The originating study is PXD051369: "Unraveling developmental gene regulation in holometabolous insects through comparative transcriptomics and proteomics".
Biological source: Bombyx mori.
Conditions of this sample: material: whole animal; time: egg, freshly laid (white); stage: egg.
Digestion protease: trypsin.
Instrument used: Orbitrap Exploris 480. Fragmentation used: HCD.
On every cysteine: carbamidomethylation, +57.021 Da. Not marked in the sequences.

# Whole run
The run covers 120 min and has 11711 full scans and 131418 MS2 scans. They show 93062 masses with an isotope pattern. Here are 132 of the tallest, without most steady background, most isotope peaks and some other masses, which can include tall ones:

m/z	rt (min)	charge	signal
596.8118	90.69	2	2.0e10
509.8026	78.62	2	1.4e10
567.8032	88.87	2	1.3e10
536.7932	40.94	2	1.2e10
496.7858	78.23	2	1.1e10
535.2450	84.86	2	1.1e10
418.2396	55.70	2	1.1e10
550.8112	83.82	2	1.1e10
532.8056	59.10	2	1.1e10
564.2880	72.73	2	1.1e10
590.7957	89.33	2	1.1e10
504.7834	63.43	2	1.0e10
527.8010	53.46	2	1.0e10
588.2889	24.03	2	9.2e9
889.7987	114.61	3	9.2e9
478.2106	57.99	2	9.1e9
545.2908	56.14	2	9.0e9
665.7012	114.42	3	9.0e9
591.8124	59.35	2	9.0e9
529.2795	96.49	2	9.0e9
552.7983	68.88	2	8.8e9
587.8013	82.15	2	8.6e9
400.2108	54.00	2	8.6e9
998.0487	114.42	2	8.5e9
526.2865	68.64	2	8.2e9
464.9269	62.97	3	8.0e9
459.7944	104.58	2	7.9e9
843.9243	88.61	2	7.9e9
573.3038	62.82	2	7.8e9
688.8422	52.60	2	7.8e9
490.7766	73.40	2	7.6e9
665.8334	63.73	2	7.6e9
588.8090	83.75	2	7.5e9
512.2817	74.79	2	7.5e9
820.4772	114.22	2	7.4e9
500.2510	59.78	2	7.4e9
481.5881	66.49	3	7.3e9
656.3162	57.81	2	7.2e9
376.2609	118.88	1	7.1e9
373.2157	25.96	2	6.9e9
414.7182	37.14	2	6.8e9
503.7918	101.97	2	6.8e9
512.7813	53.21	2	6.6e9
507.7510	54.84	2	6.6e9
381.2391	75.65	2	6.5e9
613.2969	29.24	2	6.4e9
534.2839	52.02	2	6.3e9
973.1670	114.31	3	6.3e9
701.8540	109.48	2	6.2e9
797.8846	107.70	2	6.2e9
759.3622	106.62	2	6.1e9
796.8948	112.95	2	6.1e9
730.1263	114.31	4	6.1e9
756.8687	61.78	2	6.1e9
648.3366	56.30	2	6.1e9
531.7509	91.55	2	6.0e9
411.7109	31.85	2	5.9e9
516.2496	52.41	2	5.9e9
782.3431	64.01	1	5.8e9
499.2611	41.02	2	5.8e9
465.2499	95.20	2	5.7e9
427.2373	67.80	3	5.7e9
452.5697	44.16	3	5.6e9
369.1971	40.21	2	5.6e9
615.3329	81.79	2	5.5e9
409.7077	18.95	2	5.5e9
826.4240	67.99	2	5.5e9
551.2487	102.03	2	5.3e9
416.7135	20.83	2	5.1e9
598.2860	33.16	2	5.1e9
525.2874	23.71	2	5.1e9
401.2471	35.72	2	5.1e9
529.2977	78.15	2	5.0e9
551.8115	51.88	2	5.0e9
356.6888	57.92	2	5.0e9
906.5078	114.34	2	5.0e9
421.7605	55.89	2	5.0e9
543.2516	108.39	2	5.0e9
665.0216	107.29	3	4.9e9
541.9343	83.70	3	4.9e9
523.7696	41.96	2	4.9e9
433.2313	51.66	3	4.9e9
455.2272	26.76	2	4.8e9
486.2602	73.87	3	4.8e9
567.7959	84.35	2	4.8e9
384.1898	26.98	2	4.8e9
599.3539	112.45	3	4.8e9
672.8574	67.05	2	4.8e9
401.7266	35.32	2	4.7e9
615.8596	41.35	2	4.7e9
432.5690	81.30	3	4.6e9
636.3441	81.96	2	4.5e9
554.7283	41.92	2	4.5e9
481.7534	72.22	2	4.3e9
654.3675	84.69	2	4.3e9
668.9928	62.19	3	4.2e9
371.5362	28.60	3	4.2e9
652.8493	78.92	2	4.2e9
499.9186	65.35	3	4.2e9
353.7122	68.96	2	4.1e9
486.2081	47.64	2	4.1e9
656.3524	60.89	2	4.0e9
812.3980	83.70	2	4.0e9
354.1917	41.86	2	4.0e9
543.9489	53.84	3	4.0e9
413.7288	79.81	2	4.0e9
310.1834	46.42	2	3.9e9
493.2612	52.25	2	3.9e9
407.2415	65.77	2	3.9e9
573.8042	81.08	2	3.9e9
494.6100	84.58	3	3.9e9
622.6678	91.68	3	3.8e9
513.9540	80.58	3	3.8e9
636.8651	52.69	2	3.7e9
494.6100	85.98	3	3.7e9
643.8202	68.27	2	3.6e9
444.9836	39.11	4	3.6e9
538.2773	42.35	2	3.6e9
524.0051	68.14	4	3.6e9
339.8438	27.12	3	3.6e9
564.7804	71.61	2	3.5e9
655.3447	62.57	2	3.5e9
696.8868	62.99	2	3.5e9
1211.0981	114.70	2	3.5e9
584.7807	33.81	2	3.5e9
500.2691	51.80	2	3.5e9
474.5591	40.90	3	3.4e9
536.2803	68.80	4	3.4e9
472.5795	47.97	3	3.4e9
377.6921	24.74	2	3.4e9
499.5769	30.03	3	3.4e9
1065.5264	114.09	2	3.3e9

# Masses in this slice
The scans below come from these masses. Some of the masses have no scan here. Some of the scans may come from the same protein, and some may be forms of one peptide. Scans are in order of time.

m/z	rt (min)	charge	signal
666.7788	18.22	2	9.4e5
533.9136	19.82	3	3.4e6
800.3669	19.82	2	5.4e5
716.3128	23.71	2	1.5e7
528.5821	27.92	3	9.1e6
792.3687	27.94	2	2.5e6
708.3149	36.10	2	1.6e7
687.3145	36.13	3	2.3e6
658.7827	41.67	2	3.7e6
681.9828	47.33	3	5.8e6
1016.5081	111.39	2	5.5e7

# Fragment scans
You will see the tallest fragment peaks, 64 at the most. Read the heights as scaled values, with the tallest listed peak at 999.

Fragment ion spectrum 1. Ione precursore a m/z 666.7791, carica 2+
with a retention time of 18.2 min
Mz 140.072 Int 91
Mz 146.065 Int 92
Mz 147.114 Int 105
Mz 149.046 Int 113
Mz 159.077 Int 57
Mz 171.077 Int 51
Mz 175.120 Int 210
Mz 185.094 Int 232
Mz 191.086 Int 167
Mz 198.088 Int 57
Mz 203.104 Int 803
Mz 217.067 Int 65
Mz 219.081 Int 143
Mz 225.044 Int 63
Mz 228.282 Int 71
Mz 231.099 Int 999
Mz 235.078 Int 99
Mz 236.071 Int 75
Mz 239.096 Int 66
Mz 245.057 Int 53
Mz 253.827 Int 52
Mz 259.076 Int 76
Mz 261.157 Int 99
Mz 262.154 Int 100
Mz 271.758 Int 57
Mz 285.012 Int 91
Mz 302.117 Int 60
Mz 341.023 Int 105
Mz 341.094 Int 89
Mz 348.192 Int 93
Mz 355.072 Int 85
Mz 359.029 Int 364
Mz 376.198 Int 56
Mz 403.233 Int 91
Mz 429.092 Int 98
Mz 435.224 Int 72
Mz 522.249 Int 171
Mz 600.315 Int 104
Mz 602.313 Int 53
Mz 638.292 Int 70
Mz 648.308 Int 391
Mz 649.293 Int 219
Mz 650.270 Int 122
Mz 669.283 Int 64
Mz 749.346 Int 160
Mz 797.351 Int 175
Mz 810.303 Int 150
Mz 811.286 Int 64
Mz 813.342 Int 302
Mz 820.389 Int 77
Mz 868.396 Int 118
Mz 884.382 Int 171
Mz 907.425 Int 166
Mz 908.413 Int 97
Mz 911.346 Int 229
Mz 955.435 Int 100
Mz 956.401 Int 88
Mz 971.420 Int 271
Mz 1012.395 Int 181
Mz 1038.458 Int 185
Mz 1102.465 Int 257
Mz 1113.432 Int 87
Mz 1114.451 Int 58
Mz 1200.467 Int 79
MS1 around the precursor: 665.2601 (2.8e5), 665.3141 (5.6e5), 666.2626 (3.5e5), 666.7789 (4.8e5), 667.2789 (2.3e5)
Assignments: y1 +K at 147.114 | y2 +N at 261.157 | y3 +S at 348.192 | y4 +S at 435.224 | y5 +S at 522.249 | y6 +M[Oxidation] at 669.283 | y8 +GS at 813.342 | y9 +A at 884.382 | y10 +S at 971.420 | y11 +M at 1102.465 | b2 +TE at 231.099 | b8 at 811.286 | y8-CH4SO at 749.346 | y9-CH4SO at 820.389 | y11-CH4SO at 1038.458 | a2 at 203.104
Assignment: TEMSAGSM[Oxidation]SSSNK [almost certain]
Source protein: Low molecular mass lipoprotein 4 (LP4, Q00801)

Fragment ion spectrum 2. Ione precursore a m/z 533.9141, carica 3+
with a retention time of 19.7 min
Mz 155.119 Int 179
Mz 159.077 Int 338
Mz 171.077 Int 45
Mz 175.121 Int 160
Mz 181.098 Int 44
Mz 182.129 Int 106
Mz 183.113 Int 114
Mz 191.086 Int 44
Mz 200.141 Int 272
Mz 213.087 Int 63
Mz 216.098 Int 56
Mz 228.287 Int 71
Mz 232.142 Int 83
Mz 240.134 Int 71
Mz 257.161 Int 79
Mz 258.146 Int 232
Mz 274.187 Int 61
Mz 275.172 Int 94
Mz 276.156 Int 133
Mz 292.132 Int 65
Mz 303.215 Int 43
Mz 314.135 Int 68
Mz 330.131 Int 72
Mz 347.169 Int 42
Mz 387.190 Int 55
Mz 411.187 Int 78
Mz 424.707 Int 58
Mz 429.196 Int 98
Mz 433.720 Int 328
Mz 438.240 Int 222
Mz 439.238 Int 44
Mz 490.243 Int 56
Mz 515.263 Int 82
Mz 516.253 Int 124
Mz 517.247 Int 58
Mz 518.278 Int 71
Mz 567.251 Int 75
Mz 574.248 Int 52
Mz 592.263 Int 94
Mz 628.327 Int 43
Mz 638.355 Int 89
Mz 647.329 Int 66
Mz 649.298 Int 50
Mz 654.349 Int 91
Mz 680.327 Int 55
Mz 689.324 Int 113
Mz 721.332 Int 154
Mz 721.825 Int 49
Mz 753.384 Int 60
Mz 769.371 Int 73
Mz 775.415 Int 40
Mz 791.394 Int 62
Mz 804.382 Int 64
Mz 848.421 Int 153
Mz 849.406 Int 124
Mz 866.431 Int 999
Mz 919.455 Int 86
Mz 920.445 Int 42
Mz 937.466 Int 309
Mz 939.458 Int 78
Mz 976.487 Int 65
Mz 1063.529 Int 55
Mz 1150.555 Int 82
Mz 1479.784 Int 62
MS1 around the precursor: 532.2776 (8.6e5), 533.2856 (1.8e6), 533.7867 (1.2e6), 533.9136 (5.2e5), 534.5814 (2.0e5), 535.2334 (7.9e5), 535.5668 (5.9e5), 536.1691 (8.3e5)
Assignments: y2 +EK at 276.156 | y4 +LE at 518.278 | y5 +E at 647.329 | y6 +K at 775.415 | y8 +SN at 976.487 | y9 +S at 1063.529 | y10 +S at 1150.555 | y11++ +M[Oxidation] at 649.298 | y13++ +GS at 721.332 | b2 +SA at 159.077 | b3 +G at 216.098 | y2-H2O at 258.146 | y3-H2O at 387.190 | y13-CH4SO++ at 689.324
Assignment: SAGSM[Oxidation]SSSNKELEEK [almost certain]
Source protein: Low molecular mass lipoprotein 4 (LP4, Q00801)

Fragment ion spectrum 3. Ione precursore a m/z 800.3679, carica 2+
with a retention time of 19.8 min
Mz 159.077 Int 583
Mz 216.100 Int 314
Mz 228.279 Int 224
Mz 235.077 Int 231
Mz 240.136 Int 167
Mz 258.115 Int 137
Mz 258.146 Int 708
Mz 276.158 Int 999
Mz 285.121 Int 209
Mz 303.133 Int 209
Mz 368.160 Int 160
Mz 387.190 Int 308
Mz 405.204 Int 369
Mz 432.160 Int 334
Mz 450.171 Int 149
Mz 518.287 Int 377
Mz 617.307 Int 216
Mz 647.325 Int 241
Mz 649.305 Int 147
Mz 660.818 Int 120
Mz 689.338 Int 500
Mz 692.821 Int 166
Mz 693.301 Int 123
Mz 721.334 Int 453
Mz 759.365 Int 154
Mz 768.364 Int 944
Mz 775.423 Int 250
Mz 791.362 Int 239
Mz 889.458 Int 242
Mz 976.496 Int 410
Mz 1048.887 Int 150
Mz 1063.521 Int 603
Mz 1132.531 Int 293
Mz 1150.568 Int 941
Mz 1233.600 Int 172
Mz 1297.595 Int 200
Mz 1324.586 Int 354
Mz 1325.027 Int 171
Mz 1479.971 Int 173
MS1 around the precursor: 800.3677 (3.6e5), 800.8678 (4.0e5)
Same neutral mass as scan 2, at another charge and at about the same time. The peaks in common include that scan's y4, y5, y6, y8, y9, y10, y11++ and y13++.
Assignments: y2 +EK at 276.158 | y3 +E at 405.204 | y4 +L at 518.287 | y5 +E at 647.325 | y6 +K at 775.423 | y7 +N at 889.458 | y8 +S at 976.496 | y9 +S at 1063.521 | y10 +S at 1150.568 | y11 +M[Oxidation] at 1297.595 | y11++ at 649.305 | y12++ +S at 692.821 | y13++ +G at 721.334 | b2 +SA at 159.077 | b3 +G at 216.100 | b4 +S at 303.133 | b5 +M[Oxidation] at 450.171 | b13 at 1324.586 | y2-H2O at 258.146 | y3-H2O at 387.190 | y11-CH4SO at 1233.600 | y11-CH4SO++ at 617.307 | y12-CH4SO++ at 660.818 | y13-CH4SO++ at 689.338 | b4-H2O at 285.121 | b5-H2O at 432.160 | prec-CH4SO++ at 768.364 | prec-H2O++ at 791.362 | internal SM[Oxidation] at 235.077
Assignment: SAGSM[Oxidation]SSSNKELEEK [almost certain]
Source protein: Low molecular mass lipoprotein 4 (LP4, Q00801)

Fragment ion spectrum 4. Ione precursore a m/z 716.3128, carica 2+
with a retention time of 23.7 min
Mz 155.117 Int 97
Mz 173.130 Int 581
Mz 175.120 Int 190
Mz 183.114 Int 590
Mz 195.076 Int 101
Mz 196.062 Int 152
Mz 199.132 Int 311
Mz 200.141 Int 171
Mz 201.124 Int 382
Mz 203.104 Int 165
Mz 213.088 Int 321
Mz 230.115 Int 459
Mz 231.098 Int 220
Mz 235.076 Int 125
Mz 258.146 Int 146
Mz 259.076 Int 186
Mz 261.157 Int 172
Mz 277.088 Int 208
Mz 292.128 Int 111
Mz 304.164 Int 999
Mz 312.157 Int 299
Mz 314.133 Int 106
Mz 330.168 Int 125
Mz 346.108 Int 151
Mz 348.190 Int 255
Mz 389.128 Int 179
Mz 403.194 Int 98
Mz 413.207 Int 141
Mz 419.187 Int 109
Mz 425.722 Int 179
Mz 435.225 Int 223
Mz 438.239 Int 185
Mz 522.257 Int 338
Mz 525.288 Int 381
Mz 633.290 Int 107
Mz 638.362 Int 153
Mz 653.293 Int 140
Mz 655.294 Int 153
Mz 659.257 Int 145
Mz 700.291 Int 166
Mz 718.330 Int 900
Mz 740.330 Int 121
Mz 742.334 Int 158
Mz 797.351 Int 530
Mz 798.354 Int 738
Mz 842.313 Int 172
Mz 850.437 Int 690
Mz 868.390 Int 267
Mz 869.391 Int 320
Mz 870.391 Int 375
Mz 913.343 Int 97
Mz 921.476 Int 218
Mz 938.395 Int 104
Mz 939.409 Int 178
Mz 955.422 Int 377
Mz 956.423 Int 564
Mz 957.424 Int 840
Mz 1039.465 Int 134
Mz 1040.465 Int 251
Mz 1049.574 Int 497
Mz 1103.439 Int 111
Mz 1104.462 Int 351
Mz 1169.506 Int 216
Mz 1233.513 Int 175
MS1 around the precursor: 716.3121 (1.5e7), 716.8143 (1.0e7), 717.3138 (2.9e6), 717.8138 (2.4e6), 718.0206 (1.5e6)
Relative to scan 1, the neutral mass is about 99.07 Da heavier. Recurring here: that scan's y2, y3, y4 and y5. Moved by the same mass: that scan's b2 to 330.168 (b3 here).
Assignments: y2 +NK at 261.157 | y3 +S at 348.190 | y4 +S at 435.225 | y5 +S at 522.257 | y6 +M at 653.293 | y7 +S at 740.330 | y8 +G at 797.351 | y9 +A at 868.390 | y10 +S at 955.422 | b2 +VT at 201.124 | b3 +E at 330.168 | y10-NH3 at 938.395 | b2-H2O at 183.114 | b3-H2O at 312.157 | b4-CH4SO at 413.207 | a2 at 173.130
Assignment: VTEM[Oxidation]SAGSMSSSNK [almost certain]
Source protein: Low molecular mass lipoprotein 4 (LP4, Q00801)

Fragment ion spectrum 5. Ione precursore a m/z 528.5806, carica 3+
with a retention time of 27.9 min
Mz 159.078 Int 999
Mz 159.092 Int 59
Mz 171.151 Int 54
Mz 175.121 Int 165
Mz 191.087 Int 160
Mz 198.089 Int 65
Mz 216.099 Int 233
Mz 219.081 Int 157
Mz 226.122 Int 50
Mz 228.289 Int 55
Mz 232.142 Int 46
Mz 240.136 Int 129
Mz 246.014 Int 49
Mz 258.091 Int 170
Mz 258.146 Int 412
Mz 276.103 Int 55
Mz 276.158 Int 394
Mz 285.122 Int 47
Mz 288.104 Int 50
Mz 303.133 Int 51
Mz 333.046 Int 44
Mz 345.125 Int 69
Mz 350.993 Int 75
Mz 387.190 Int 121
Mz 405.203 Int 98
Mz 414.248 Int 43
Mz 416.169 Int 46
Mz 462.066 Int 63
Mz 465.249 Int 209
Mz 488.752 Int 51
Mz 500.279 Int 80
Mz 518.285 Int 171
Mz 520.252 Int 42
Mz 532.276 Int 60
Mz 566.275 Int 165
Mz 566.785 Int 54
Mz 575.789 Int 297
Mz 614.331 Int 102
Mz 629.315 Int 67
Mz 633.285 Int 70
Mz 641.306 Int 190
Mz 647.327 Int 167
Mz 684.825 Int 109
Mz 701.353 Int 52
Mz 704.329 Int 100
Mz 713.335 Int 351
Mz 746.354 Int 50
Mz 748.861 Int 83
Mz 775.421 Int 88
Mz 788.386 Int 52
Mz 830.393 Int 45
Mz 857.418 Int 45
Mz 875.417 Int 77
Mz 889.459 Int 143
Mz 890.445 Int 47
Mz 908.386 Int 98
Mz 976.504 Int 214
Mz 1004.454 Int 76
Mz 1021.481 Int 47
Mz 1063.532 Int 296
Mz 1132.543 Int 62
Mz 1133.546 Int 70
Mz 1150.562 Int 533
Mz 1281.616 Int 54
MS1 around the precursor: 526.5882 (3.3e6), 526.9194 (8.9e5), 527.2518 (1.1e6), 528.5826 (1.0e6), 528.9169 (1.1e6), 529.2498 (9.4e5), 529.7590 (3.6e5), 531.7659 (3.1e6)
Relative to scan 2, the neutral mass is about 16.00 Da lighter. The peaks in common include scan 2's b3, y2, y4, y5, y6, y8, y9 and y10. Moved by the same mass, divided by the ion's charge: scan 2's y11++ to 641.306, y13++ to 713.335.
Assignments: y2 +EK at 276.158 | y3 +E at 405.203 | y4 +L at 518.285 | y5 +E at 647.327 | y6 +K at 775.421 | y7 +N at 889.459 | y8 +S at 976.504 | y8++ at 488.752 | y9 +S at 1063.532 | y9++ at 532.276 | y10 +S at 1150.562 | y10++ at 575.789 | y11 +M at 1281.616 | y11++ at 641.306 | y12++ +S at 684.825 | y13++ +G at 713.335 | y14++ +A at 748.861 | b2 +SA at 159.078 | b3 +G at 216.099 | b4 +S at 303.133 | y2-H2O at 258.146 | y3-H2O at 387.190 | y4-H2O at 500.279 | y5-H2O at 629.315 | y10-H2O at 1132.543 | y10-NH3 at 1133.546 | y10-H2O++ at 566.785 | y13-H2O++ at 704.329 | b3-H2O at 198.089 | b4-H2O at 285.122 | b5-H2O at 416.169 | internal SM-CO at 191.087 | internal SM at 219.081 | internal GSM-H2O at 258.091 | internal GSM at 276.103
Assignment: SAGSMSSSNKELEEK [almost certain]
Source protein: Low molecular mass lipoprotein 4 (LP4, Q00801)

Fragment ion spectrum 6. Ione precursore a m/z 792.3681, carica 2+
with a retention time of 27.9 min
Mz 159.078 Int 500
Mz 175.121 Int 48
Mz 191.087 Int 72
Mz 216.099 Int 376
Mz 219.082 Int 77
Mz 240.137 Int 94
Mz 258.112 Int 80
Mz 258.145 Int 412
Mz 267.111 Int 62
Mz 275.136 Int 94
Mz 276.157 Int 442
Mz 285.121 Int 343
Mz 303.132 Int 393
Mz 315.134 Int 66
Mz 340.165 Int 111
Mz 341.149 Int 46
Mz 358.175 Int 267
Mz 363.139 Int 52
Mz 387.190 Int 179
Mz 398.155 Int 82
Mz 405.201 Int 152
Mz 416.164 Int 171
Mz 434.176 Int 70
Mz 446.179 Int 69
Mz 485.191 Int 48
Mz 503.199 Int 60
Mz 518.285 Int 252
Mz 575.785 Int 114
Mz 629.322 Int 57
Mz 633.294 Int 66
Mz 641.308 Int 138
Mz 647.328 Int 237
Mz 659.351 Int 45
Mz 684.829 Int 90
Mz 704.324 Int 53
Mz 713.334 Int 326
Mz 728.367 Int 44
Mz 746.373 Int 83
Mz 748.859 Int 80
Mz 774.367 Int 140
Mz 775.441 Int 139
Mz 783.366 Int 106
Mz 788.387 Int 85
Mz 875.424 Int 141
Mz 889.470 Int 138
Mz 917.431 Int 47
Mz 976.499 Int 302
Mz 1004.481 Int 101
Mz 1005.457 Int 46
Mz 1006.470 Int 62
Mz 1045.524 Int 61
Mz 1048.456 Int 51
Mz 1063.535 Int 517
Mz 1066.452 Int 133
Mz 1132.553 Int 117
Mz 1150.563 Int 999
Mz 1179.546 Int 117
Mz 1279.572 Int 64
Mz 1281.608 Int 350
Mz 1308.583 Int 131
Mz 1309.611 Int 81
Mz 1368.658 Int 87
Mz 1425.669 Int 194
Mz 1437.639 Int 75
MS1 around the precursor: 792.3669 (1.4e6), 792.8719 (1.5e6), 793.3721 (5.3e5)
The same neutral mass as scan 5, at another charge and at about the same time. Recurring here: that scan's y9, y10, y10++, y11, y11++, y12++, y13++ and y14++.
Assignments: y2 +EK at 276.157 | y3 +E at 405.201 | y4 +L at 518.285 | y5 +E at 647.328 | y7 +NK at 889.470 | y8 +S at 976.499 | y9 +S at 1063.535 | y10 +S at 1150.563 | y10++ at 575.785 | y11 +M at 1281.608 | y11++ at 641.308 | y12++ +S at 684.829 | y13 +G at 1425.669 | y13++ at 713.334 | y14++ +A at 748.859 | b2 +SA at 159.078 | b3 +G at 216.099 | b4 +S at 303.132 | b5 +M at 434.176 | b11 at 1066.452 | b12 +L at 1179.546 | b13 +E at 1308.583 | b14 +E at 1437.639 | y2-H2O at 258.145 | y3-H2O at 387.190 | y5-H2O at 629.322 | y9-H2O at 1045.524 | y10-H2O at 1132.553 | y13-H2O++ at 704.324 | b4-H2O at 285.121 | b5-H2O at 416.164 | b6-H2O at 503.199 | a4 at 275.136 | prec-H2O++ at 783.366 | internal SM-CO at 191.087 | internal SM at 219.082
Assignment: SAGSMSSSNKELEEK [almost certain]
Source protein: Low molecular mass lipoprotein 4 (LP4, Q00801)

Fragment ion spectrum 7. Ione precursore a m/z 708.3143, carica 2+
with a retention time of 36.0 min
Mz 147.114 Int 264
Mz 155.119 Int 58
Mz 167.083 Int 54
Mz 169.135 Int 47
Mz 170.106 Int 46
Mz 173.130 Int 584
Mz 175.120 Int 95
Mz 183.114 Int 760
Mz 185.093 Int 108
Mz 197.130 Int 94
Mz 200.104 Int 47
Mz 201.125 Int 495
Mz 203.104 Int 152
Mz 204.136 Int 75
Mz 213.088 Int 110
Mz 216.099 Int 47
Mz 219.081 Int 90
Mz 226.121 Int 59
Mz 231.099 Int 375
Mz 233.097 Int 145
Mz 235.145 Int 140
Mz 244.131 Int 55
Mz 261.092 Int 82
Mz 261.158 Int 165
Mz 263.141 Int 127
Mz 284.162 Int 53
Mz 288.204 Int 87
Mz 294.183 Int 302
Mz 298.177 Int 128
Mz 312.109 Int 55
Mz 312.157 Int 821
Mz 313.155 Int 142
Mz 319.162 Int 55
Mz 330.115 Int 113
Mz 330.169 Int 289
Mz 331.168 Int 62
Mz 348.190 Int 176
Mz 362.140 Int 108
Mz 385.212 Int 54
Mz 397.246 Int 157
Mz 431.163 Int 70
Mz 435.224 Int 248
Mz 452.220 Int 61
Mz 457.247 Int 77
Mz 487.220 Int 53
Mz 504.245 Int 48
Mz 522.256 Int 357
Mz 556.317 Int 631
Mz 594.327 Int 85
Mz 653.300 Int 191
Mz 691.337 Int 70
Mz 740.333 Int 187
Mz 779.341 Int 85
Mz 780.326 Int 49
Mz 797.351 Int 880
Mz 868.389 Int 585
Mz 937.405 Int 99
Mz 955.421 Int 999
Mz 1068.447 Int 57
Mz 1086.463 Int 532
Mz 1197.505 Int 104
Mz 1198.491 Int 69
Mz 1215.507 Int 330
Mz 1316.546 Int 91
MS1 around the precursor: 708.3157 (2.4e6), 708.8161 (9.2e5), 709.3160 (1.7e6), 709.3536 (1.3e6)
Relative to scan 4, this peptide measures about 16.00 Da lighter. The peaks in common include scan 4's y3, y4, y5, y6, y7, y8, y9 and y10.
Assignments: y1 +K at 147.114 | y2 +N at 261.158 | y3 +S at 348.190 | y4 +S at 435.224 | y5 +S at 522.256 | y6 +M at 653.300 | y7 +S at 740.333 | y8 +G at 797.351 | y9 +A at 868.389 | y10 +S at 955.421 | y11 +M at 1086.463 | y12 +E at 1215.507 | y13 +T at 1316.546 | b2 +VT at 201.125 | b3 +E at 330.169 | b11 at 1068.447 | y2-NH3 at 244.131 | y5-H2O at 504.245 | y8-H2O at 779.341 | y8-NH3 at 780.326 | y10-H2O at 937.405 | y12-H2O at 1197.505 | y12-NH3 at 1198.491 | b2-H2O at 183.114 | b3-H2O at 312.157 | a2 at 173.130 | internal TE-CO at 203.104 | internal TE-H2O at 213.088 | internal SAG at 216.099 | internal MS at 219.081 | internal TE at 231.099 | internal EM-CO at 233.097 | internal EM at 261.092 | internal TEM at 362.140
Assignment: VTEMSAGSMSSSNK [almost certain]
Source protein: Low molecular mass lipoprotein 4 (LP4, Q00801)

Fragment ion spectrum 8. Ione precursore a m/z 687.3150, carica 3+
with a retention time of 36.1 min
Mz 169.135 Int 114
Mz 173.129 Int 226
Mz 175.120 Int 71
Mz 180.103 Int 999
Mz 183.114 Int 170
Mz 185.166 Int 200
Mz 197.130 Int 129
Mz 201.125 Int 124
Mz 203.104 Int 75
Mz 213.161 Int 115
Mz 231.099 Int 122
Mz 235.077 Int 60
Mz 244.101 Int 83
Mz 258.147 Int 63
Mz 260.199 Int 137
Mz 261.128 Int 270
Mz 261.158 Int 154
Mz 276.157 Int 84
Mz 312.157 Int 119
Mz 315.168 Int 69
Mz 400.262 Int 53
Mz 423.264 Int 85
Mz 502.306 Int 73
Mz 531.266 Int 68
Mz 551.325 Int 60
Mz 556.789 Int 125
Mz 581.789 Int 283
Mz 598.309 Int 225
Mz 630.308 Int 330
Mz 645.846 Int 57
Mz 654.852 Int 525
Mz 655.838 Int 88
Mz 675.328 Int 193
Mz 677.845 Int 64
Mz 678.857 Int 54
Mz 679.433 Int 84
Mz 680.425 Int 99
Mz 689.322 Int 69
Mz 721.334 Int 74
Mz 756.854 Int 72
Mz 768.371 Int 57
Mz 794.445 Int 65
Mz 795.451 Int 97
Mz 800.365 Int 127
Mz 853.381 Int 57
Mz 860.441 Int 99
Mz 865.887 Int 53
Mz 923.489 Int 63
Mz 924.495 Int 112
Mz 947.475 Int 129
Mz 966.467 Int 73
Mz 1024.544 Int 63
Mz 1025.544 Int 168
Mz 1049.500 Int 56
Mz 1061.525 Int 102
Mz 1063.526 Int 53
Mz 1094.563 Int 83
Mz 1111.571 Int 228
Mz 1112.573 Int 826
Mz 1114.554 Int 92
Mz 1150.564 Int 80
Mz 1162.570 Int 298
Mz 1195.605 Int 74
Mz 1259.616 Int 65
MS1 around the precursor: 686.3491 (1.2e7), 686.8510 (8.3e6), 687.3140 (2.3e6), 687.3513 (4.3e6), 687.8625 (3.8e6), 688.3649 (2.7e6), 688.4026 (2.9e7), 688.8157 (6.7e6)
Against scan 3, this peptide measures about 460.20 Da heavier. Shared peaks include that scan's y2, y9, y10 and y13++.
Assignments: y2 +EK at 276.157 | y3++ +E at 203.104 | y9 at 1063.526 | y10 +S at 1150.564 | y13++ +GSM[Oxidation] at 721.334 | y14++ +A at 756.854 | y15++ +S at 800.365 | y16++ +M at 865.887 | b2 +VT at 201.125 | y2-H2O at 258.147 | y5-NH3 at 630.308 | y15-CH4SO++ at 768.371 | b2-H2O at 183.114 | b3-H2O at 312.157 | a2 at 173.129
Assignment: VTEMSAGSM[Oxidation]SSSNKELEEK [almost certain]
Source protein: Low molecular mass lipoprotein 4 (LP4, Q00801)

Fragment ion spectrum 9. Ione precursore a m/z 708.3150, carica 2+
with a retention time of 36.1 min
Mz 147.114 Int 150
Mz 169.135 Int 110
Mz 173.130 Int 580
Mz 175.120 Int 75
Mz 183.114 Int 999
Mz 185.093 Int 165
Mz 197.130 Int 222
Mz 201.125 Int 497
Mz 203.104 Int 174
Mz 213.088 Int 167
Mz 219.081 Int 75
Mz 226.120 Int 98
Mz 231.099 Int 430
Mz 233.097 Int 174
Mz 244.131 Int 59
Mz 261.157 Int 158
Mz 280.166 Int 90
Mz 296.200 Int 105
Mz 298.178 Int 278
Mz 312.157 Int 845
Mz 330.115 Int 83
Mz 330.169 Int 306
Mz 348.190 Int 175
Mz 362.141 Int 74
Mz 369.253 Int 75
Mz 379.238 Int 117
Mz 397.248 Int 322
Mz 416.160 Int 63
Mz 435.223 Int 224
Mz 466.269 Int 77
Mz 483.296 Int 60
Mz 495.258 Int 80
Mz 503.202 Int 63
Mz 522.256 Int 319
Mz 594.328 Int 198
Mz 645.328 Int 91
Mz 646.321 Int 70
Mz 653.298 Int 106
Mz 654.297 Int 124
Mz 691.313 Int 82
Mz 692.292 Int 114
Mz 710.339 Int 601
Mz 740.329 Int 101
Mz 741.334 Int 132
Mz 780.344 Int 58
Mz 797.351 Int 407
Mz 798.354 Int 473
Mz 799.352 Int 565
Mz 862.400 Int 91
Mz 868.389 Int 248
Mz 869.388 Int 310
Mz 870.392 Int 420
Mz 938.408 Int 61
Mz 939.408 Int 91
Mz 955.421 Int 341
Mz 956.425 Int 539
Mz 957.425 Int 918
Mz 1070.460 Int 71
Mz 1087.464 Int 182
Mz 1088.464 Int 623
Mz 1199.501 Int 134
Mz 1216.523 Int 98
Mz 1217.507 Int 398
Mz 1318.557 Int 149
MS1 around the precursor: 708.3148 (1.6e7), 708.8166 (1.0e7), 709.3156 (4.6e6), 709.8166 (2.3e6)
Same precursor as scan 7 and at about the same time. Recurring here: scan 7's y3, y4, y5, y6, y7, y8, y9 and y10.
Assignments: y1 +K at 147.114 | y2 +N at 261.157 | y3 +S at 348.190 | y4 +S at 435.223 | y5 +S at 522.256 | y6 +M at 653.298 | y7 +S at 740.329 | y8 +G at 797.351 | y9 +A at 868.389 | y10 +S at 955.421 | b2 +VT at 201.125 | b3 +E at 330.169 | y2-NH3 at 244.131 | b2-H2O at 183.114 | b3-H2O at 312.157 | a2 at 173.130 | internal TEM at 362.141
Assignment: VTEMSAGSMSSSNK [almost certain]
Source protein: Low molecular mass lipoprotein 4 (LP4, Q00801)

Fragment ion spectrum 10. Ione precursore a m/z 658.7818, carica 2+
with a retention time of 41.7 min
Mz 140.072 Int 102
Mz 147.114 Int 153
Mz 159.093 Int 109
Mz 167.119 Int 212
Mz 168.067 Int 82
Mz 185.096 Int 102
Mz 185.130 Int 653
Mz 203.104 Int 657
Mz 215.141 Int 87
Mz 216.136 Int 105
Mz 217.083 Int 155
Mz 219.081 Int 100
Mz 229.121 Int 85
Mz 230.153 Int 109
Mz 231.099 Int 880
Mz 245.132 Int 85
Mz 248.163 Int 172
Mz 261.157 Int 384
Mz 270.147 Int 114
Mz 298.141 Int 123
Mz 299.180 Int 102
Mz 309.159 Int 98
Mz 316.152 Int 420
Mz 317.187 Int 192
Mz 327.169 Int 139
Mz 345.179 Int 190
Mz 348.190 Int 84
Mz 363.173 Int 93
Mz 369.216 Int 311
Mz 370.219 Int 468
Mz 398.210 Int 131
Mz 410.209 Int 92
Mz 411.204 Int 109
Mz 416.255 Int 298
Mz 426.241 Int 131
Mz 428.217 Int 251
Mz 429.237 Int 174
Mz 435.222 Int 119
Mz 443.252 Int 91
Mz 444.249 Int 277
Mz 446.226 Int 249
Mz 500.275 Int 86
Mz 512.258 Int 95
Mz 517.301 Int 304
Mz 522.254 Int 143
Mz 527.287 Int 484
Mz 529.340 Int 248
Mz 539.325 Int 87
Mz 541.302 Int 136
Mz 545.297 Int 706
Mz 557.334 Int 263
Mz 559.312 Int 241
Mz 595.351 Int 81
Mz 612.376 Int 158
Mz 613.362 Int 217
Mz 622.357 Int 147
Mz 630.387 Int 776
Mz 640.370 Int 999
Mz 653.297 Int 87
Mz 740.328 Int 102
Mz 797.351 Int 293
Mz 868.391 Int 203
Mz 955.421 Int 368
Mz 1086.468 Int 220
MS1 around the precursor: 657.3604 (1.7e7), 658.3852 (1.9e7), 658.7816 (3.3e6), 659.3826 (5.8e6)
Against scan 1, this peptide measures about 15.99 Da lighter. Shared peaks include scan 1's b2, y1, y2, y3, y4 and y5. Shifted by that mass: scan 1's y6 to 653.297, y8 to 797.351, y9 to 868.391, y10 to 955.421, y11 to 1086.468.
Assignments: y1 +K at 147.114 | y2 +N at 261.157 | y3 +S at 348.190 | y4 +S at 435.222 | y5 +S at 522.254 | y6 +M at 653.297 | y7 +S at 740.328 | y8 +G at 797.351 | y9 +A at 868.391 | y10 +S at 955.421 | y11 +M at 1086.468 | b2 +TE at 231.099 | a2 at 203.104
Assignment: TEMSAGSMSSSNK [almost certain]
Source protein: Low molecular mass lipoprotein 4 (LP4, Q00801)

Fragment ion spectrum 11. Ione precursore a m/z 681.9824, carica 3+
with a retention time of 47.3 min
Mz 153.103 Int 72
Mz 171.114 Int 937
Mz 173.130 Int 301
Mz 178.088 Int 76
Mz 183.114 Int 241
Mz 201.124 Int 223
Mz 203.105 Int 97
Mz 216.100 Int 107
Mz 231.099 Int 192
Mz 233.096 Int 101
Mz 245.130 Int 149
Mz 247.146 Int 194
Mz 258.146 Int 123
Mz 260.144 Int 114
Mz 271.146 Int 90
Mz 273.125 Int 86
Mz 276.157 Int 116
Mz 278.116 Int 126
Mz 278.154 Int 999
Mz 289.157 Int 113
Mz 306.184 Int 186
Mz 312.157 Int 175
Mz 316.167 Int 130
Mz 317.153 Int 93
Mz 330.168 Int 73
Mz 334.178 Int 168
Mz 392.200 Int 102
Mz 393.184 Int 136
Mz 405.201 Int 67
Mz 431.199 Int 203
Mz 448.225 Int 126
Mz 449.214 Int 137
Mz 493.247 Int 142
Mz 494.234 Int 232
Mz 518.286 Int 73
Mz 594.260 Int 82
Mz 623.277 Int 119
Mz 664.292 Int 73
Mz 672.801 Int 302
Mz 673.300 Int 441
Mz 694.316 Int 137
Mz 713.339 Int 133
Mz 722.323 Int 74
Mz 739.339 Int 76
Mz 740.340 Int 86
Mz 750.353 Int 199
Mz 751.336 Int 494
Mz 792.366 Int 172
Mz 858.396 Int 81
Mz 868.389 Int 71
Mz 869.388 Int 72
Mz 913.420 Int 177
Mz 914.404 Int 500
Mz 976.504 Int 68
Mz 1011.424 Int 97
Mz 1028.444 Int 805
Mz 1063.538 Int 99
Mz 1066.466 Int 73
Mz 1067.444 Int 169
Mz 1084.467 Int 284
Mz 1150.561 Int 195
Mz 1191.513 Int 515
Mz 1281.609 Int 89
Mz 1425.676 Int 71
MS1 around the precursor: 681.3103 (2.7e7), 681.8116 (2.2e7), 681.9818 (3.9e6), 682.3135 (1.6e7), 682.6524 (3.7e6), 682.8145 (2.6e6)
Compared with scan 8, the neutral mass is about 16.00 Da lighter. Recurring here: scan 8's b2, y2, y3++, y9 and y10. Shifted by that mass, divided by the ion's charge: that scan's y13++ to 713.339, y15++ to 792.366.
Assignments: y2 +EK at 276.157 | y3 +E at 405.201 | y3++ at 203.105 | y4 +L at 518.286 | y8 at 976.504 | y9 +S at 1063.538 | y10 +S at 1150.561 | y11 +M at 1281.609 | y13 +GS at 1425.676 | y13++ at 713.339 | y15++ +SA at 792.366 | b2 +VT at 201.124 | b3 +E at 330.168 | y2-H2O at 258.146 | y14-NH3++ at 740.340 | y17-H2O++ at 913.420 | b2-H2O at 183.114 | b3-H2O at 312.157 | a2 at 173.130
Assignment: VTEMSAGSMSSSNKELEEK [almost certain]
Source protein: Low molecular mass lipoprotein 4 (LP4, Q00801)

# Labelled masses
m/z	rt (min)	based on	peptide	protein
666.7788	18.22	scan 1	TEMSAGSM[Oxidation]SSSNK	LP4
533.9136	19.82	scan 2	SAGSM[Oxidation]SSSNKELEEK	LP4
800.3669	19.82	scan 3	SAGSM[Oxidation]SSSNKELEEK	LP4
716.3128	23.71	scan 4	VTEM[Oxidation]SAGSMSSSNK	LP4
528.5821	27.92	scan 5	SAGSMSSSNKELEEK	LP4
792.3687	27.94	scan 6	SAGSMSSSNKELEEK	LP4
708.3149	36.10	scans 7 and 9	VTEMSAGSMSSSNK	LP4
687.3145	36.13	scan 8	VTEMSAGSM[Oxidation]SSSNKELEEK	LP4
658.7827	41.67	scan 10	TEMSAGSMSSSNK	LP4
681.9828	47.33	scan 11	VTEMSAGSMSSSNKELEEK	LP4
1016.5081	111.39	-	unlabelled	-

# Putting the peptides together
- Scans 1, 2, 3, 4, 5, 6, 7, 8, 9, 10 and 11: 4 peptides of Low molecular mass lipoprotein 4 (LP4, Q00801). These scans cover residues 18-36 of its 263 residues.